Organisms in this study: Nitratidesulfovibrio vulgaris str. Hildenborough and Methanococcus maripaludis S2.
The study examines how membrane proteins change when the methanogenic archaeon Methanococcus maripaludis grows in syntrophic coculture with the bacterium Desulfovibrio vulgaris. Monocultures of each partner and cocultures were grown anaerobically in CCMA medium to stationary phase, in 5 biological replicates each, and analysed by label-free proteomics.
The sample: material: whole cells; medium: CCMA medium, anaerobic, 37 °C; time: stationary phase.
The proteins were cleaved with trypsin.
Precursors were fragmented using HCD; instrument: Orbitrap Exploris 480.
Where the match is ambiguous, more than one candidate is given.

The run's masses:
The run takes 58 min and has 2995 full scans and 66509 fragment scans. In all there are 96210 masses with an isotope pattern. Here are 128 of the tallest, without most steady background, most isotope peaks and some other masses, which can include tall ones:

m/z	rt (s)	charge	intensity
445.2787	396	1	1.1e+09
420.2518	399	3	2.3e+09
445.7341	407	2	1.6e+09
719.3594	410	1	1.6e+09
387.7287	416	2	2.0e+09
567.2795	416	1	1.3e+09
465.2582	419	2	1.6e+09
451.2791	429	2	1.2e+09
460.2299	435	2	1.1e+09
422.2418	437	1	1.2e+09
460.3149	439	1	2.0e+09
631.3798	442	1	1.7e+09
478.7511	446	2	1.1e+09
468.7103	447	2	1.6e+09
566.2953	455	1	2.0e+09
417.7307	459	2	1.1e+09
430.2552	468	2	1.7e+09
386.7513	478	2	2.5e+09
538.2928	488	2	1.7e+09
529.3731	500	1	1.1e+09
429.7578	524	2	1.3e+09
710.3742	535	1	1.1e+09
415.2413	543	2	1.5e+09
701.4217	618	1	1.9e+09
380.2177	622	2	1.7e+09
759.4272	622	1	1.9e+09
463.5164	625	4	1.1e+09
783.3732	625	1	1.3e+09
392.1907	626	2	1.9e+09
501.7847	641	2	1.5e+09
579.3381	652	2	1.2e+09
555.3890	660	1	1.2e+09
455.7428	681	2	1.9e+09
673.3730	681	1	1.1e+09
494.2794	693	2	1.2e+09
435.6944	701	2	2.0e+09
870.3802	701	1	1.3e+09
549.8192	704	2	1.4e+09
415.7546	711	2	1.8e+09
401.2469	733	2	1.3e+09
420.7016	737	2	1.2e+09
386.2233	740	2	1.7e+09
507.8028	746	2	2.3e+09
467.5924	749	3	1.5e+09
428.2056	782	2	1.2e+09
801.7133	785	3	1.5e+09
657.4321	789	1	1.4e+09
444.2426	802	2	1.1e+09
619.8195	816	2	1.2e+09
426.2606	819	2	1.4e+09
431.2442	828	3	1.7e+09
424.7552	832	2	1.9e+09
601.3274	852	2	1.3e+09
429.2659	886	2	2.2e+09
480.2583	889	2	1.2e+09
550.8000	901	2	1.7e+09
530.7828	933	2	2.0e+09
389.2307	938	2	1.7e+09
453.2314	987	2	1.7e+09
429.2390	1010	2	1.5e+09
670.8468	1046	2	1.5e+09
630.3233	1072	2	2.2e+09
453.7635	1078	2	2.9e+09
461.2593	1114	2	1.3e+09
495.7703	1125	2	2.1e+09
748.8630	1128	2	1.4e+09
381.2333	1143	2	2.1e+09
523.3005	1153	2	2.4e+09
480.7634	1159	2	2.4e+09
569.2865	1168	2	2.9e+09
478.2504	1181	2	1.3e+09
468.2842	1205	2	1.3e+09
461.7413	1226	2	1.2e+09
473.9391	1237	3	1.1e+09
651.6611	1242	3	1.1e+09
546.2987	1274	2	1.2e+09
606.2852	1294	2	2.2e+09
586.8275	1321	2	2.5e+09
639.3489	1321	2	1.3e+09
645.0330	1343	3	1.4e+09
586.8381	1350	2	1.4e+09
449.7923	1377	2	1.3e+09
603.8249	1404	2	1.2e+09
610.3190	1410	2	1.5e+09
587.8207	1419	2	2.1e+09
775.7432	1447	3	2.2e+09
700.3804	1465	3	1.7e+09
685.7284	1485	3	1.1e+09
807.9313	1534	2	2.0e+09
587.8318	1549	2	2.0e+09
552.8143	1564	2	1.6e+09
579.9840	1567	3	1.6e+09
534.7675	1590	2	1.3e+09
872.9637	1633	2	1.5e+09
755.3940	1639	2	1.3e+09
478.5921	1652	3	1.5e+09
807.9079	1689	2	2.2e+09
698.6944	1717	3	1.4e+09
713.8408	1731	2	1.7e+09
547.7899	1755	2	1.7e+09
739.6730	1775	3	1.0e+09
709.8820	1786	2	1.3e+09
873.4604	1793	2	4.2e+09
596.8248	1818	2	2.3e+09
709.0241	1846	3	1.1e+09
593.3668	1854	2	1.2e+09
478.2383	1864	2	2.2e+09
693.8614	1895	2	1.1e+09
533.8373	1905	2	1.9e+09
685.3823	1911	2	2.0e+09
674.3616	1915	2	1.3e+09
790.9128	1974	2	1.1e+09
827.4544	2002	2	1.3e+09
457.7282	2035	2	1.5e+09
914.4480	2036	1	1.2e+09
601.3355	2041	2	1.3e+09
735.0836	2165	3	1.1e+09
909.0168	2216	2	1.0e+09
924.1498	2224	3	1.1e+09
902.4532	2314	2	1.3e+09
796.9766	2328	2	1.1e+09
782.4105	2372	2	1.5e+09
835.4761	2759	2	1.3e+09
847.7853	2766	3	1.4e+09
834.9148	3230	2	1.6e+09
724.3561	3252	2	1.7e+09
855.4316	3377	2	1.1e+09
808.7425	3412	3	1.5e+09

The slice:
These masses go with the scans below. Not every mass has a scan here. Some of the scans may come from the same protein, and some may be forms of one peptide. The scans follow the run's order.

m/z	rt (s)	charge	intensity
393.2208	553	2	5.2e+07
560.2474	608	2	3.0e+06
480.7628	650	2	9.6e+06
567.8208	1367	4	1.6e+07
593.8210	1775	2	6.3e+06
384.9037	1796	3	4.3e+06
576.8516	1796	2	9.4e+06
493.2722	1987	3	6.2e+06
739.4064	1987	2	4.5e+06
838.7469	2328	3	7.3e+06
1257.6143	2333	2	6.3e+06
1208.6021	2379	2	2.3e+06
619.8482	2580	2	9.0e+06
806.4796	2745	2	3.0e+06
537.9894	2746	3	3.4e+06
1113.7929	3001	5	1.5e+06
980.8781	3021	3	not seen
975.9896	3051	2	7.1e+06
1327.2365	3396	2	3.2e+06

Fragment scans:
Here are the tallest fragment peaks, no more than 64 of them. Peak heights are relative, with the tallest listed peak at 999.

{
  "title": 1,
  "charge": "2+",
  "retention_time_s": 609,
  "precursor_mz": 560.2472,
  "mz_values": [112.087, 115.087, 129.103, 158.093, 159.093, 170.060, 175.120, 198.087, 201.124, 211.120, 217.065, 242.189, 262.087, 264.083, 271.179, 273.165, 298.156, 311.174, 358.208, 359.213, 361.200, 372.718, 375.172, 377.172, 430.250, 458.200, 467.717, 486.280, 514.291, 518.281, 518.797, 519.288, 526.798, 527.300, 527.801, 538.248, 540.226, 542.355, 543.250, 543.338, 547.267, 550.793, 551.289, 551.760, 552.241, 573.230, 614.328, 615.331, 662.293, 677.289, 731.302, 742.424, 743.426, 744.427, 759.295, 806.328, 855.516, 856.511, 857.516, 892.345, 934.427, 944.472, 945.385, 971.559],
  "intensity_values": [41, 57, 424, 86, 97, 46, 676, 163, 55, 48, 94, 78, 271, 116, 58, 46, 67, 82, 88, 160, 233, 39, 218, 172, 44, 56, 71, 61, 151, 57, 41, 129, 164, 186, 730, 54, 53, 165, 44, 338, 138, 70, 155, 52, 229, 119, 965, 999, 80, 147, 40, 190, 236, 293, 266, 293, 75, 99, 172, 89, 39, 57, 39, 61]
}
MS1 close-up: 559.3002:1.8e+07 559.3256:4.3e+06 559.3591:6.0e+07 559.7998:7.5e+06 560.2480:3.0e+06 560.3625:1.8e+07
Peak assignments:
112.09: immonium R-NH3
158.09: y1-NH3
159.09: immonium W
175.12: y1
211.12: b2-NH3
361.20: y2
458.20: b4
547.27: y4
573.23: b5
662.29: y5
731.30: a7
759.30: b7
892.35: y7
Best match: ARDDDGEWR
Reliability: 99%

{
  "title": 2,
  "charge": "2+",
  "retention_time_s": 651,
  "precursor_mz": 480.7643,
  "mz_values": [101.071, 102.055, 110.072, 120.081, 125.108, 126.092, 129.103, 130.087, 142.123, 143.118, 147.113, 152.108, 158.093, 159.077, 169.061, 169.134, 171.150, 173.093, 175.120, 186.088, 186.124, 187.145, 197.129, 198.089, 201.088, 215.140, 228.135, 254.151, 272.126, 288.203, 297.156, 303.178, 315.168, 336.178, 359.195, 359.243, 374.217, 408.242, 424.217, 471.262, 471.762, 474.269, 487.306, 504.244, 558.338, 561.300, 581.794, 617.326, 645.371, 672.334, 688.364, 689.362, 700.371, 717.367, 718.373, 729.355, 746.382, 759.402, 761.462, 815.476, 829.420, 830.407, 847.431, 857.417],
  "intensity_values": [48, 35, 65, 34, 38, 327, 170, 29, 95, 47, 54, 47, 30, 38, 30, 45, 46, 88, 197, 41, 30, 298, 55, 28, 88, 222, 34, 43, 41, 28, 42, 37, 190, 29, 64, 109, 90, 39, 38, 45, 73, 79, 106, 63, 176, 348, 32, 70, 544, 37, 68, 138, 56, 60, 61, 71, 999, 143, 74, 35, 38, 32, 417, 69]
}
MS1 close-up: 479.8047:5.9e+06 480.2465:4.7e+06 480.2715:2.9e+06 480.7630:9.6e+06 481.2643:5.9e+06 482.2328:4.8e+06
Peak assignments:
101.07: immonium Q
158.09: y1-NH3
159.08: internal-TG
175.12: y1
186.09: internal-GQ
187.15: a2
197.13: b2-H2O
215.14: b2
254.15: b3-H2O
288.20: y2
336.18: y6-H2O^2
359.24: y3
424.22: y8^2
471.76: p-H2O^2
474.27: y4
561.30: y5
672.33: y6-NH3
689.36: y6
729.36: y7-NH3
746.38: y7
829.42: y8-H2O
830.41: y8-NH3
847.43: y8
Best match: LTGQSDALR
Reliability: 99%

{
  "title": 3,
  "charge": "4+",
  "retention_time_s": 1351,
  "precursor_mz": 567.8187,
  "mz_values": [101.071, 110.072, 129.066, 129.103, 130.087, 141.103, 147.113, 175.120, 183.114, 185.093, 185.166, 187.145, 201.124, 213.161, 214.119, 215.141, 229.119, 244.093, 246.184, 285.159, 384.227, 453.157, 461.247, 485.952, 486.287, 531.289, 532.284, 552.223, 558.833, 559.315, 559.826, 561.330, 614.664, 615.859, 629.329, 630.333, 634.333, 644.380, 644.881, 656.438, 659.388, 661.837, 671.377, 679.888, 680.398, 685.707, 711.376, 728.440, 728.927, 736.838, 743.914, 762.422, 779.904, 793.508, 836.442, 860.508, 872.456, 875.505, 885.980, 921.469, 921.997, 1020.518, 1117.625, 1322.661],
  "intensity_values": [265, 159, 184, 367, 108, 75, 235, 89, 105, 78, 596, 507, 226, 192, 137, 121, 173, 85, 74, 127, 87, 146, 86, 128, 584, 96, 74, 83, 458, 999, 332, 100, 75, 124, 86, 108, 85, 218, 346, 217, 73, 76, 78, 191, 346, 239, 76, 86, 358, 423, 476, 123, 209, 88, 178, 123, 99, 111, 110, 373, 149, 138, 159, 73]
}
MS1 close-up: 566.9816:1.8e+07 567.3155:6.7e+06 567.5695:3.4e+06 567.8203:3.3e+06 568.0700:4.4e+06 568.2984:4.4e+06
Peak assignments: -
Best match: no peptide assigned

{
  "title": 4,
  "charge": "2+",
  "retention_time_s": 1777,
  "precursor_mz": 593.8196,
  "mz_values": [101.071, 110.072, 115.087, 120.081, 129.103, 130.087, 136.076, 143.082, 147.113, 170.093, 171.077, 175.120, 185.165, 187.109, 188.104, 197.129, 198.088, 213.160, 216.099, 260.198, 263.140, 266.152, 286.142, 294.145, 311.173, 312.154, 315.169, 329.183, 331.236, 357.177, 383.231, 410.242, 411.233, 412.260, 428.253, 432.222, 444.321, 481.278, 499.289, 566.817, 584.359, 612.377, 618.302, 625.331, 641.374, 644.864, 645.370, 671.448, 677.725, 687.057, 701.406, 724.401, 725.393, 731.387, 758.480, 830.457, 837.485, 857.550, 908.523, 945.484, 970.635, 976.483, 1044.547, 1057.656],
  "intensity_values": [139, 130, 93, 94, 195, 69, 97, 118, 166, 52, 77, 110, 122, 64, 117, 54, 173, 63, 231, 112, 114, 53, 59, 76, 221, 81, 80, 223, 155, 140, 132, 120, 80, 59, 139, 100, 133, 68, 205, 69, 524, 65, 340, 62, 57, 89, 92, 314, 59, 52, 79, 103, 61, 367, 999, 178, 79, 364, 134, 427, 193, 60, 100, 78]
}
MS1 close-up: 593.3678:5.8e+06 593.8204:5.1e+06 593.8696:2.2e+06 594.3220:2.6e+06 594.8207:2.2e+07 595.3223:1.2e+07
Peak assignments:
101.07: immonium Q
115.09: a2
143.08: b2
175.12: y1
286.14: internal-AVD
357.18: b4
432.22: y3
618.30: y4
731.39: y5
830.46: y6
945.48: y7
1044.55: y8
Best match: AAVDVLWQER
Reliability: 99%
Probably co-isolated: QSLVSGAVLAIK, charge 2, m/z 593.37; its peaks: y1 147.11, b2 216.10, y2 260.20, b3 329.18, y3 331.24, b4 428.25, y4 444.32, y7 671.45, y8 758.48, y9 857.55, y10 970.64

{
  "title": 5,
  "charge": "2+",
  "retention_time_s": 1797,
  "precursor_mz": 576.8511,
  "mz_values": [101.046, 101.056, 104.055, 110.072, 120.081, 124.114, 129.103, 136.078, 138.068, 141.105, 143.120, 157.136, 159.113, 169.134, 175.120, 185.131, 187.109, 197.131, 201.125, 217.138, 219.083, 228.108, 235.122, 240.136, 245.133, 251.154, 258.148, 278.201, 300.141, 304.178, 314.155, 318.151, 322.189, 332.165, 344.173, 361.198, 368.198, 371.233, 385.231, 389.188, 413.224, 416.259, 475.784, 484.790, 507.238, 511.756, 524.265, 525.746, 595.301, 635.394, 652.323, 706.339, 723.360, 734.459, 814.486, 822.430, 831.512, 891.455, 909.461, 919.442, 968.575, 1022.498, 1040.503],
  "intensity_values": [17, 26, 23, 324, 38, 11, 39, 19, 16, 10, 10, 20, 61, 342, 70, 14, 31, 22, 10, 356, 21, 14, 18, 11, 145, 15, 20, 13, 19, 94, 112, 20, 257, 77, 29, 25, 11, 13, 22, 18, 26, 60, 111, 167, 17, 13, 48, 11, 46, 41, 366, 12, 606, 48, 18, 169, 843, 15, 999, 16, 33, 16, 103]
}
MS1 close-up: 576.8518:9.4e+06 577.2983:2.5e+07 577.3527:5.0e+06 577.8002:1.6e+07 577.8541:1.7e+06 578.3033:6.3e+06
Peak assignments:
110.07: immonium H
120.08: immonium F
157.14: a2
175.12: y1
185.13: b2
304.18: b3-H2O
322.19: b3
416.26: b8^2
475.78: y8-H2O^2
484.79: y8^2
635.39: y5
734.46: y6
814.49: y7-NH3
831.51: b8
968.58: y8
Best match: ALHPVSLLFR
Reliability: 99%
Probably co-isolated: LMSVAGAYWR, charge 2, m/z 577.30; its peaks: b2 245.13, b3 332.17, y2 361.20, y3 524.27, y4 595.30, y5 652.32, y6 723.36, y7 822.43, y8 909.46, y9 1040.50

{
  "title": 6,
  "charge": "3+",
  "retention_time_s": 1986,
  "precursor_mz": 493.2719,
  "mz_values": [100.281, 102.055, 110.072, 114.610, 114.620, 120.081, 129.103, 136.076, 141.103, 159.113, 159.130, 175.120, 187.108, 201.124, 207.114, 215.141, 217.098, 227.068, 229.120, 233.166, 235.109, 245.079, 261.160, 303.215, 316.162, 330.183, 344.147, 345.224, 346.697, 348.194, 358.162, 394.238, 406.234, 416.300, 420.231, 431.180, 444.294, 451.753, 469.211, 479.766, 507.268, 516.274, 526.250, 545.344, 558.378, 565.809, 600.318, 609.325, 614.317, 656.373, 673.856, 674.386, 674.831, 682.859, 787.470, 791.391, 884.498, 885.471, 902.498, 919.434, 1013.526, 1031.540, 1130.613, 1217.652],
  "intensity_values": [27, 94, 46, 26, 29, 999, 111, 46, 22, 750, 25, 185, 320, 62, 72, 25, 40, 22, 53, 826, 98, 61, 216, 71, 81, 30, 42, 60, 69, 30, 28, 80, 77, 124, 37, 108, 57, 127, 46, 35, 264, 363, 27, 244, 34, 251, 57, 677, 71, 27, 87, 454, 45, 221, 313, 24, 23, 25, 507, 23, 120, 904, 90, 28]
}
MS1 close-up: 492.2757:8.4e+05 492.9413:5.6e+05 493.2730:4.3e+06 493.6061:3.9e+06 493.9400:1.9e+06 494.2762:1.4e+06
Peak assignments:
102.06: immonium E
120.08: immonium F
159.11: internal-SV-CO
175.12: y1
187.11: internal-SV
201.12: internal-VE-CO
207.11: internal-FS-CO
217.10: internal-FS-H2O
227.07: internal-ED-H2O
229.12: internal-VE
233.17: a2
235.11: internal-FS
245.08: internal-ED
261.16: b2
303.22: y2
330.18: b3-H2O
344.15: internal-VED
348.19: b3
358.16: internal-EDL
394.24: y6^2
416.30: y3
431.18: internal-SVED
451.75: y7^2
507.27: y8-H2O^2
516.27: y8^2
545.34: y4
565.81: y9^2
600.32: y10-H2O^2
609.33: y10^2
656.37: y5-H2O
673.86: y11-H2O^2
674.39: y5
682.86: y11^2
787.47: y6
885.47: y7-NH3
902.50: y7
1013.53: y8-H2O
1031.54: y8
1130.61: y9
1217.65: y10
Best match: LFSVEDLEELKR
Reliability: 99%

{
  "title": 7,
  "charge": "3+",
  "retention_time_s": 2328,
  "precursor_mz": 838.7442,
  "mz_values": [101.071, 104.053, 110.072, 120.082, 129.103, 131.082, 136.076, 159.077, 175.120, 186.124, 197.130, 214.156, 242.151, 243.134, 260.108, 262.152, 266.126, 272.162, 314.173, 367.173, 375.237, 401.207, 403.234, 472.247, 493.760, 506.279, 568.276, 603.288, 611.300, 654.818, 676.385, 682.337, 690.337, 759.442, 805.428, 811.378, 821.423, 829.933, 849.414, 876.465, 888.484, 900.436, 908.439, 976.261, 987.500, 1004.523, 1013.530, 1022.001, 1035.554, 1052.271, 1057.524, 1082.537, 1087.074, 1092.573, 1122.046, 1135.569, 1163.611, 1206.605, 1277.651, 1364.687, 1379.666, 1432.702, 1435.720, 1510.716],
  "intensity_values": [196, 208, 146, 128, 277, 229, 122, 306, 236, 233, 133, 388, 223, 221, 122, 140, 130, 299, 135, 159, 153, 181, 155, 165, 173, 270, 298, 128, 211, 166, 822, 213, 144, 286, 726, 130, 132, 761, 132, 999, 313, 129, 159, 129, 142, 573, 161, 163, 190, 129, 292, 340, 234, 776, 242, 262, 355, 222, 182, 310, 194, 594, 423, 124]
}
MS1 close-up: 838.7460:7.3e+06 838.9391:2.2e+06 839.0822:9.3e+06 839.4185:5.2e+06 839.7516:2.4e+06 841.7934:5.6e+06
Peak assignments:
101.07: immonium Q
104.05: immonium M
110.07: immonium H
131.08: a2
159.08: b2
175.12: y1
243.13: internal-LE
260.11: internal-MQ
262.15: y2
266.13: internal-HQ
272.16: b3
314.17: internal-ALE
367.17: internal-THQ
375.24: y3
401.21: b4
472.25: b5
493.76: y9-H2O^2
506.28: y4
603.29: b6
654.82: b12^2
676.39: y6
690.34: b13^2
805.43: y7
811.38: b15-NH3^2
849.41: y15^2
876.47: y8
987.50: y9-NH3
1004.52: y9
1022.00: y18^2
1057.52: y19^2
1082.54: b10
1122.05: y20^2
1135.57: y10
1206.61: y11
1379.67: b13
1432.70: y13
1510.72: b14
Best match: SALEAMLTHQPEAMQAEGLMLSR
Reliability: 99%
Probably co-isolated: QIASNAGFEGSIVVER, charge 2, m/z 838.94; its peaks: b2 242.15, y3 403.23, y7 759.44, y8 888.48, y9 1035.55, y10 1092.57, y11 1163.61, y12 1277.65, y13 1364.69, y14 1435.72

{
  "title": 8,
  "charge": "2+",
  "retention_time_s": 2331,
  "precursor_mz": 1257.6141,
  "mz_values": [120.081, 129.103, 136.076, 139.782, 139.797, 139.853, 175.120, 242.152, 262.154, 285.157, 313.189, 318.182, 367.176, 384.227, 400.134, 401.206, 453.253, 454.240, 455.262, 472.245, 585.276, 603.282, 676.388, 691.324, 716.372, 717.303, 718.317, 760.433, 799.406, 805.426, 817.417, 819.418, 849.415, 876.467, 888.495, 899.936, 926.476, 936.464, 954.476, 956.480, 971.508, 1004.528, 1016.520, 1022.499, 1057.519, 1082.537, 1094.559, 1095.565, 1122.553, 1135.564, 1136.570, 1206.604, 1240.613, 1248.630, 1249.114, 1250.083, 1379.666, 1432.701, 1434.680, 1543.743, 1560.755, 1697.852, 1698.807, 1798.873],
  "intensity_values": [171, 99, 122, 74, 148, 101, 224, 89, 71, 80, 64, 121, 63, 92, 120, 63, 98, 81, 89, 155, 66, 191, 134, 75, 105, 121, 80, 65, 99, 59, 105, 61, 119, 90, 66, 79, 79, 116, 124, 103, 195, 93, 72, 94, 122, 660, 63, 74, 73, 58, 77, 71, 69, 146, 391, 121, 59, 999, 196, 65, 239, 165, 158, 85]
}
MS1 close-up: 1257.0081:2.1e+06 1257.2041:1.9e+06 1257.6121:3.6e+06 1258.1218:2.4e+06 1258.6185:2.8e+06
Same neutral mass as scan 7, in a different charge state and at about the same time. The peaks in common include that scan's y7, y8, y9, y10, y11, y13, y15^2 and y19^2.
Peak assignments:
175.12: y1
262.15: y2
367.18: internal-THQ
401.21: b4
454.24: b5-H2O
472.25: b5
585.28: b6-H2O
603.28: b6
676.39: y6
716.37: b7
799.41: b8-H2O
805.43: y7
817.42: b8
849.42: y15^2
876.47: y8
899.94: y16^2
926.48: a9
936.46: b9-H2O
954.48: b9
956.48: y17^2
1004.53: y9
1057.52: y19^2
1082.54: b10
1135.56: y10
1136.57: y10 13C
1206.60: y11
1248.63: p-H2O^2
1249.11: p-NH3^2
1379.67: b13
1432.70: y13
1543.74: y14-NH3
1560.76: y14
1798.87: y16
Best match: SALEAMLTHQPEAMQAEGLMLSR
Reliability: 99%

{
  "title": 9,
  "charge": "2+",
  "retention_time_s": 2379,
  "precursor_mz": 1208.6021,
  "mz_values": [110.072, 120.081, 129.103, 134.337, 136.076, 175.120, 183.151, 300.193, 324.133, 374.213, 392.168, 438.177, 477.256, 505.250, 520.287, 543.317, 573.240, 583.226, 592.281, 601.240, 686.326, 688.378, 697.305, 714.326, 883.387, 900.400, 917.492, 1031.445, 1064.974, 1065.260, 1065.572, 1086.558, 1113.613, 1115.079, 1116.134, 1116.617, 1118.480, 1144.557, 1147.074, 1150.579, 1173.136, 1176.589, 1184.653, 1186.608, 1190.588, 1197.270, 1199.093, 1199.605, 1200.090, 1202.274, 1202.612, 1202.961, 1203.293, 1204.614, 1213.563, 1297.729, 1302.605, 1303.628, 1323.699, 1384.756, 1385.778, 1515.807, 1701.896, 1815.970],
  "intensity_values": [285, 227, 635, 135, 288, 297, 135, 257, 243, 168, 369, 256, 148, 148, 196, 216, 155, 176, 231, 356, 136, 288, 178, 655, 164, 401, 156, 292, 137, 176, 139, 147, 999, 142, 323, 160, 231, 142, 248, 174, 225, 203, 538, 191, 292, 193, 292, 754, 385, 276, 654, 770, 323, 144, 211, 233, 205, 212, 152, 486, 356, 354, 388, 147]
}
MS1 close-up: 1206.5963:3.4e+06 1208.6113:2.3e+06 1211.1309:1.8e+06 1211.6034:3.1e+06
Peak assignments:
110.07: immonium H
120.08: immonium F
136.08: immonium Y
175.12: y1
324.13: b3
438.18: b4
520.29: y4
583.23: b5-H2O
601.24: b5
686.33: a6
688.38: y6
697.31: b6-NH3
714.33: b6
883.39: b7-NH3
900.40: b7
917.49: y9
1031.45: b8
1113.61: y11
1115.08: y20^2
1118.48: b9
1184.65: y12
1199.09: p-H2O^2
1199.61: p-NH3^2
1213.56: b10-H2O
1297.73: y13
1302.61: b11
1384.76: y14
1515.81: y15
1701.90: y16
Best match: EGHNYLWMSIAPVASAPAPFTR with an M+1 precursor
Reliability: 99%

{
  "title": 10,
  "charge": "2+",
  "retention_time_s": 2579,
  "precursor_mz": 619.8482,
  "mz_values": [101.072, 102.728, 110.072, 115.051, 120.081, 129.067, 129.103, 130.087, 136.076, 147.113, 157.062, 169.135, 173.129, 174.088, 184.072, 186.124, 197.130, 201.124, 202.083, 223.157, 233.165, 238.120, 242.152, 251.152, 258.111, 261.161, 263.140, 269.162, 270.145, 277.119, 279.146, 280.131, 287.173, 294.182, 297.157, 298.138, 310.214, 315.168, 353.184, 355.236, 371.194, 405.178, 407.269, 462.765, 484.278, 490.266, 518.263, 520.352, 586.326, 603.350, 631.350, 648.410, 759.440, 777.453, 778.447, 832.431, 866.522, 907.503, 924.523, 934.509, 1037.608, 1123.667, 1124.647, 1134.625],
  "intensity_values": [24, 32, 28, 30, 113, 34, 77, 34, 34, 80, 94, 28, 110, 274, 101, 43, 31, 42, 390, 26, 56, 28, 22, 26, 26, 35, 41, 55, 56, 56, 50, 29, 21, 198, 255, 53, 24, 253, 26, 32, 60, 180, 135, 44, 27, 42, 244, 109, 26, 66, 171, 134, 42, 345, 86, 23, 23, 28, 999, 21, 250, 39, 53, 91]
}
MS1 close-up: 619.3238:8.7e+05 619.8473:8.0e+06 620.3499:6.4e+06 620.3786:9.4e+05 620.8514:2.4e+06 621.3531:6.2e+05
Peak assignments:
101.07: immonium Q
120.08: immonium F
129.10: y1-H2O
130.09: y1-NH3
147.11: y1
173.13: internal-SI-CO
174.09: a2
184.07: b2-H2O
201.12: internal-SI
202.08: b2
233.17: internal-IF-CO
242.15: internal-QL
258.11: internal-EQ
261.16: internal-IF
277.12: internal-FE
287.17: a3
294.18: y2
297.16: b3-H2O
298.14: b3-NH3
315.17: b3
353.18: internal-EQL-H2O
355.24: internal-QLI
371.19: internal-EQL
405.18: internal-FEQ
407.27: y3
462.77: y7^2
484.28: internal-EQLI
518.26: internal-IFEQ
520.35: y4
648.41: y5
759.44: y6-H2O
777.45: y6
832.43: b7
907.50: y7-NH3
924.52: y7
1037.61: y8
1124.65: y9
Best match: NSIFEQLIFK
Reliability: 99%

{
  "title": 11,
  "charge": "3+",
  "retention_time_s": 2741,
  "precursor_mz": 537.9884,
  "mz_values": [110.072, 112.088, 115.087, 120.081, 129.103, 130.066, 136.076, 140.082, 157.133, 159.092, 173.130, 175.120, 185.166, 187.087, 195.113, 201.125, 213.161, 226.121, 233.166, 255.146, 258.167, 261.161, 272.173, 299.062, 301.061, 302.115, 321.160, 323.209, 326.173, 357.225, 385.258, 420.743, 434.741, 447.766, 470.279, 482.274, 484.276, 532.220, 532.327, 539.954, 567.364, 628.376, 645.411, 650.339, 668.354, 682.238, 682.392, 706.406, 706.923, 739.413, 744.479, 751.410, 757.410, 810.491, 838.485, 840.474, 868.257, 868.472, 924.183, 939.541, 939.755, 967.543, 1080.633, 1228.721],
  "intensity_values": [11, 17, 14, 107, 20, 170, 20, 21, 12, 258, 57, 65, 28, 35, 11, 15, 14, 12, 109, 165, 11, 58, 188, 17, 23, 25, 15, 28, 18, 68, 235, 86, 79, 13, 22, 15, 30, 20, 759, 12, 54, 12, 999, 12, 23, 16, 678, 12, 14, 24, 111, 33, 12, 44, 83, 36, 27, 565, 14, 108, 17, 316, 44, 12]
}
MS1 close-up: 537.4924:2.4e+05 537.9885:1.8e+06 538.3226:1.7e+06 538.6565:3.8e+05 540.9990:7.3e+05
Peak assignments:
112.09: immonium R-NH3
120.08: immonium F
159.09: immonium W
173.13: a2
175.12: y1
185.17: internal-VL-CO
201.13: b2
213.16: internal-VL
233.17: internal-LF-CO
255.15: y2-NH3
261.16: internal-LF
272.17: y2
302.12: internal-DW
323.21: y5^2
326.17: internal-PID
357.23: b3
385.26: y3
434.74: b7^2
482.27: internal-RPID
484.28: b8^2
532.33: y4
567.36: b5
645.41: y5
682.39: b6
744.48: y6
840.47: a7
868.47: b7
939.54: a8
967.54: b8
1080.63: b9
Best match: SIRPIDWVLFIPR
Reliability: 99%

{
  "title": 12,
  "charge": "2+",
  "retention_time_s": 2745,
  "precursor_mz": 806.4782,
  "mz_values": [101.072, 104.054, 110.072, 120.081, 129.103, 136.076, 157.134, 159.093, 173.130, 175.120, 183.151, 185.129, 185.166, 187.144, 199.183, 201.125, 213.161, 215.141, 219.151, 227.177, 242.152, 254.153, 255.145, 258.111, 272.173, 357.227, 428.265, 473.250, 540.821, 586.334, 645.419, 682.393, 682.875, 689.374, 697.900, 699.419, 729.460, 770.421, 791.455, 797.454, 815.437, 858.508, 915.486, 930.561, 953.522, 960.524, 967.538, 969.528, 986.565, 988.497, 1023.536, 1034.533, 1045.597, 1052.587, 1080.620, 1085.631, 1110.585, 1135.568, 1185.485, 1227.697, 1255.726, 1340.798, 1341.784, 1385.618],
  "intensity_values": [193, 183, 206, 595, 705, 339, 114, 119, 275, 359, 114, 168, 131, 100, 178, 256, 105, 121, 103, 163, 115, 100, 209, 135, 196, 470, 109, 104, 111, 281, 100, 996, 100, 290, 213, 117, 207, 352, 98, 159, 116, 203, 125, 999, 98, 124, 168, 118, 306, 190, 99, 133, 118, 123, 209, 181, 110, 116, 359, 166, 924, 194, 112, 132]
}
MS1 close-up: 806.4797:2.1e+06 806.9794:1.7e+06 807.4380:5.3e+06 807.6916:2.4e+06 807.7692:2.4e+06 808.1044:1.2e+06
Same neutral mass as scan 11, in a different charge state and at about the same time. Shared peaks include scan 11's b2, b3, b6, b8, b9, y1, y2 and y5.
Peak assignments:
120.08: immonium F
159.09: immonium W
173.13: a2
175.12: y1
185.17: internal-VL-CO
201.13: b2
213.16: internal-VL
255.15: y2-NH3
272.17: y2
357.23: b3
540.82: b9^2
645.42: y5
682.39: b6
697.90: y11-NH3^2
930.56: y7
967.54: b8
1045.60: y8
1080.62: b9
1227.70: b10
1255.73: y10
Best match: SIRPIDWVLFIPR
Reliability: 99%

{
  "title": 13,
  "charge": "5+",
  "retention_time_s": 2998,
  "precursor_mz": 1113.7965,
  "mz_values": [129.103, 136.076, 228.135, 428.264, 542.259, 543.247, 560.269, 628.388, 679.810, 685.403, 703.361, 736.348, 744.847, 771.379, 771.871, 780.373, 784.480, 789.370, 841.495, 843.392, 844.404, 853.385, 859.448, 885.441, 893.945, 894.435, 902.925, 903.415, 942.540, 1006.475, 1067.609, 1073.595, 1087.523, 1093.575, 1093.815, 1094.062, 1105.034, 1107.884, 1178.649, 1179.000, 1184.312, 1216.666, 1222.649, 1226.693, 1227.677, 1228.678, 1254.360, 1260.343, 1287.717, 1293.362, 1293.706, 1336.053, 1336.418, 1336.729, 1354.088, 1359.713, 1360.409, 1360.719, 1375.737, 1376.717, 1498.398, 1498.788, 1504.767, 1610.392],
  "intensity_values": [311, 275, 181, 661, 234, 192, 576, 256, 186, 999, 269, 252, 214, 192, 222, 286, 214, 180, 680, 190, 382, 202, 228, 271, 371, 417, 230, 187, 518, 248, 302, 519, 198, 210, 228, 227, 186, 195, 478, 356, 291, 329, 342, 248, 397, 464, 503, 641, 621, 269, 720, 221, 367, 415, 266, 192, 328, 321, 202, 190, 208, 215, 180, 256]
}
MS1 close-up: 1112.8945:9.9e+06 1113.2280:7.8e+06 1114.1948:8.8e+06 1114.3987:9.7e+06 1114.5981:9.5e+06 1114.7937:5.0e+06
Peak assignments: -
Best match: none found

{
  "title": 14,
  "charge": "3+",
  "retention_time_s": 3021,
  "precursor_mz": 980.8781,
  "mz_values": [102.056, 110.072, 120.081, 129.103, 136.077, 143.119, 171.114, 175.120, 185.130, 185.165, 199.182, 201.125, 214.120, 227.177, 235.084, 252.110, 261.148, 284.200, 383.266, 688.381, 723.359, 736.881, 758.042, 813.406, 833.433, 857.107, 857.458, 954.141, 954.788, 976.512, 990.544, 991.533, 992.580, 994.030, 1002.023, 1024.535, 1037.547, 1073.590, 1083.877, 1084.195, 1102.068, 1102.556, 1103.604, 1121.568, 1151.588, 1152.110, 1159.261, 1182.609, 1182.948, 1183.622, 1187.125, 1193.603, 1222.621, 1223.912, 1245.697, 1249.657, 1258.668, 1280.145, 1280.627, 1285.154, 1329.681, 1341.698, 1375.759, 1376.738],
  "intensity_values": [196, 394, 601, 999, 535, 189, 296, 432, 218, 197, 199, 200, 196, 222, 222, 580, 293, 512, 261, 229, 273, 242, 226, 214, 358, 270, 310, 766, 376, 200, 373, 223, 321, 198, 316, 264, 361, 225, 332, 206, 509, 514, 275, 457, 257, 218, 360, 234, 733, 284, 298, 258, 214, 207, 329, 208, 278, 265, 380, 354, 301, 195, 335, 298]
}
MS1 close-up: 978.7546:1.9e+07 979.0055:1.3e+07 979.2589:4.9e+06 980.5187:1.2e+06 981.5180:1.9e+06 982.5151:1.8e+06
Peak assignments: -
Best match: unidentified

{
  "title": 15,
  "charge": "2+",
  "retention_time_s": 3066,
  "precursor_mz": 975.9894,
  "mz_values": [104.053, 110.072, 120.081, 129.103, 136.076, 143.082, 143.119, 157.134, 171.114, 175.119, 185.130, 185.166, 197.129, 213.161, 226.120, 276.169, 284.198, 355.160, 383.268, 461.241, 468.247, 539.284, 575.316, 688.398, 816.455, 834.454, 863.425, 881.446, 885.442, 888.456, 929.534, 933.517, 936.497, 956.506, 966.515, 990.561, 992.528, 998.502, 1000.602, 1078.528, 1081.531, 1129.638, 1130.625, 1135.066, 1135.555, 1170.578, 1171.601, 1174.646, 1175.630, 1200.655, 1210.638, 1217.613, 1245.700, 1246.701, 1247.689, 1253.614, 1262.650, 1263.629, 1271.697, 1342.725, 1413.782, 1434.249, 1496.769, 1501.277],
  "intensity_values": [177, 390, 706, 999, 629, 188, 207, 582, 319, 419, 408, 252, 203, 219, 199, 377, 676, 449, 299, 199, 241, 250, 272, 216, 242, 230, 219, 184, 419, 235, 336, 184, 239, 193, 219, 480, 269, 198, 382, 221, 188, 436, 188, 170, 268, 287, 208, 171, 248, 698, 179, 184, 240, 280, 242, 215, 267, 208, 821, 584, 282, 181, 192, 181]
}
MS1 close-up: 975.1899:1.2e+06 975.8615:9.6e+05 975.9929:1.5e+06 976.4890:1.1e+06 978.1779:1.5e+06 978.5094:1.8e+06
Peak assignments:
104.05: immonium M
120.08: immonium F
175.12: y1
276.17: y2
575.32: y5
688.40: y6
816.46: y7
929.53: y8
1129.64: y10
1200.66: y11
1271.70: y12
1342.73: y13
1413.78: y14
Best match: FDSGMAAAAEALQLAIDTR
Reliability: 99%
Probably co-isolated: AVLVLGHMNPDTDSIIAAIGVADLMTKR, charge 3, m/z 974.53; its peaks: b2 171.11, b3 284.20, b4 383.27, y7 834.45, y8 933.52, y12 1245.70

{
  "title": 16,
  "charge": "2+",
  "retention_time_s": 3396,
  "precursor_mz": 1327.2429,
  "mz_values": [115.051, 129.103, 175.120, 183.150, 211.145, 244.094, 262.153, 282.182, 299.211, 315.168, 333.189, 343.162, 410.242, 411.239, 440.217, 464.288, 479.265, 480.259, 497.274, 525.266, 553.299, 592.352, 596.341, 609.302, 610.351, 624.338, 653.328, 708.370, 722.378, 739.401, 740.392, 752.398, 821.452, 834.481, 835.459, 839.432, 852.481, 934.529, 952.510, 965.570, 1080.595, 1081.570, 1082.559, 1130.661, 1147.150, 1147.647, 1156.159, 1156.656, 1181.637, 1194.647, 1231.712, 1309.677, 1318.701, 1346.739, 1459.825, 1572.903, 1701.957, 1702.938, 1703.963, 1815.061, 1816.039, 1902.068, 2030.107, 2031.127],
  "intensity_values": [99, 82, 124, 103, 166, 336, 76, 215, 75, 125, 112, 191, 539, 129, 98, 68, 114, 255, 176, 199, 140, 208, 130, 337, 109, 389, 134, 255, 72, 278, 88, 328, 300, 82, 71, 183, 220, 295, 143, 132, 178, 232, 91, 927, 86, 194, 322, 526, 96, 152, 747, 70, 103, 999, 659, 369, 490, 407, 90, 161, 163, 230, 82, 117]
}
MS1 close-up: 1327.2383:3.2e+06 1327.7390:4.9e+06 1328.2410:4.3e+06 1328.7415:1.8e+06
Peak assignments:
115.05: b2
175.12: y1
183.15: internal-PL-CO
211.15: internal-PL
244.09: b3
262.15: y2
282.18: internal-PLA
315.17: a4
333.19: y3
343.16: b4
410.24: internal-PLAQ
440.22: b5
480.26: y4
497.27: internal-PLAQS
553.30: b6
596.34: a7
609.30: y5
624.34: b7
708.37: y6
752.40: b8
821.45: y7
839.43: b9
934.53: y8
952.51: b10
1081.57: b11
1130.66: y10
1147.15: y21-H2O^2
1147.65: y21-NH3^2
1156.16: y21^2
1156.66: y21^2 13C
1194.65: b12
1231.71: y11
1318.70: p-NH3^2
1346.74: y12
1459.83: y13
1572.90: y14
1701.96: y15
1815.06: y16
1902.07: y17
2030.11: y18
2031.13: y18 13C
Best match: GGEVPLAQSIELLDTPVLLVEFASR
Reliability: 90%

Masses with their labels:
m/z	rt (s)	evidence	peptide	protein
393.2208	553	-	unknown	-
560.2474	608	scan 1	ARDDDGEWR	PAS domain-containing protein (Q727Q4)
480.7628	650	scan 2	LTGQSDALR	PAS domain-containing protein (Q727Q4)
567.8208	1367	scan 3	unknown	-
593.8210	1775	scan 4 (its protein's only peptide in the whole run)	AAVDVLWQER	DUF374 domain-containing protein (Q72BG4) (rests on one peptide)
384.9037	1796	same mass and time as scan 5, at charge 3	ALHPVSLLFR	PAS domain-containing protein (Q727Q4)
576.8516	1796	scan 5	ALHPVSLLFR	PAS domain-containing protein (Q727Q4)
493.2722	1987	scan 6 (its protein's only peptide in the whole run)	LFSVEDLEELKR	Conserved archaeal protein (Q6LYL2) (rests on one peptide)
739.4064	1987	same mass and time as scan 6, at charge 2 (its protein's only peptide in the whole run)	LFSVEDLEELKR	Conserved archaeal protein (Q6LYL2) (rests on one peptide)
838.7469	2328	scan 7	SALEAMLTHQPEAMQAEGLMLSR	PAS domain-containing protein (Q727Q4)
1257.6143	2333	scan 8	SALEAMLTHQPEAMQAEGLMLSR	PAS domain-containing protein (Q727Q4)
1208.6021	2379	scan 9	EGHNYLWMSIAPVASAPAPFTR with an M+1 precursor	PAS domain-containing protein (Q727Q4)
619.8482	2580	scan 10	NSIFEQLIFK	PAS domain-containing protein (Q727Q4)
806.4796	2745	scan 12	SIRPIDWVLFIPR	PAS domain-containing protein (Q727Q4)
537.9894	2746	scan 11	SIRPIDWVLFIPR	PAS domain-containing protein (Q727Q4)
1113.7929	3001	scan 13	unknown	-
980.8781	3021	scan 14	unknown	-
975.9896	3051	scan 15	FDSGMAAAAEALQLAIDTR	PAS domain-containing protein (Q727Q4)
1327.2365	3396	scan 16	GGEVPLAQSIELLDTPVLLVEFASR	PAS domain-containing protein (Q727Q4)

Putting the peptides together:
- Scans 1, 2, 5, 7, 8, 9, 10, 11, 12, 15 and 16: 9 peptides of PAS domain-containing protein (DVU_2801, Q727Q4, Nitratidesulfovibrio vulgaris). These scans cover residues 71-79, 109-127, 161-185, 222-231, 260-323 and 375-387 of its 444 residues.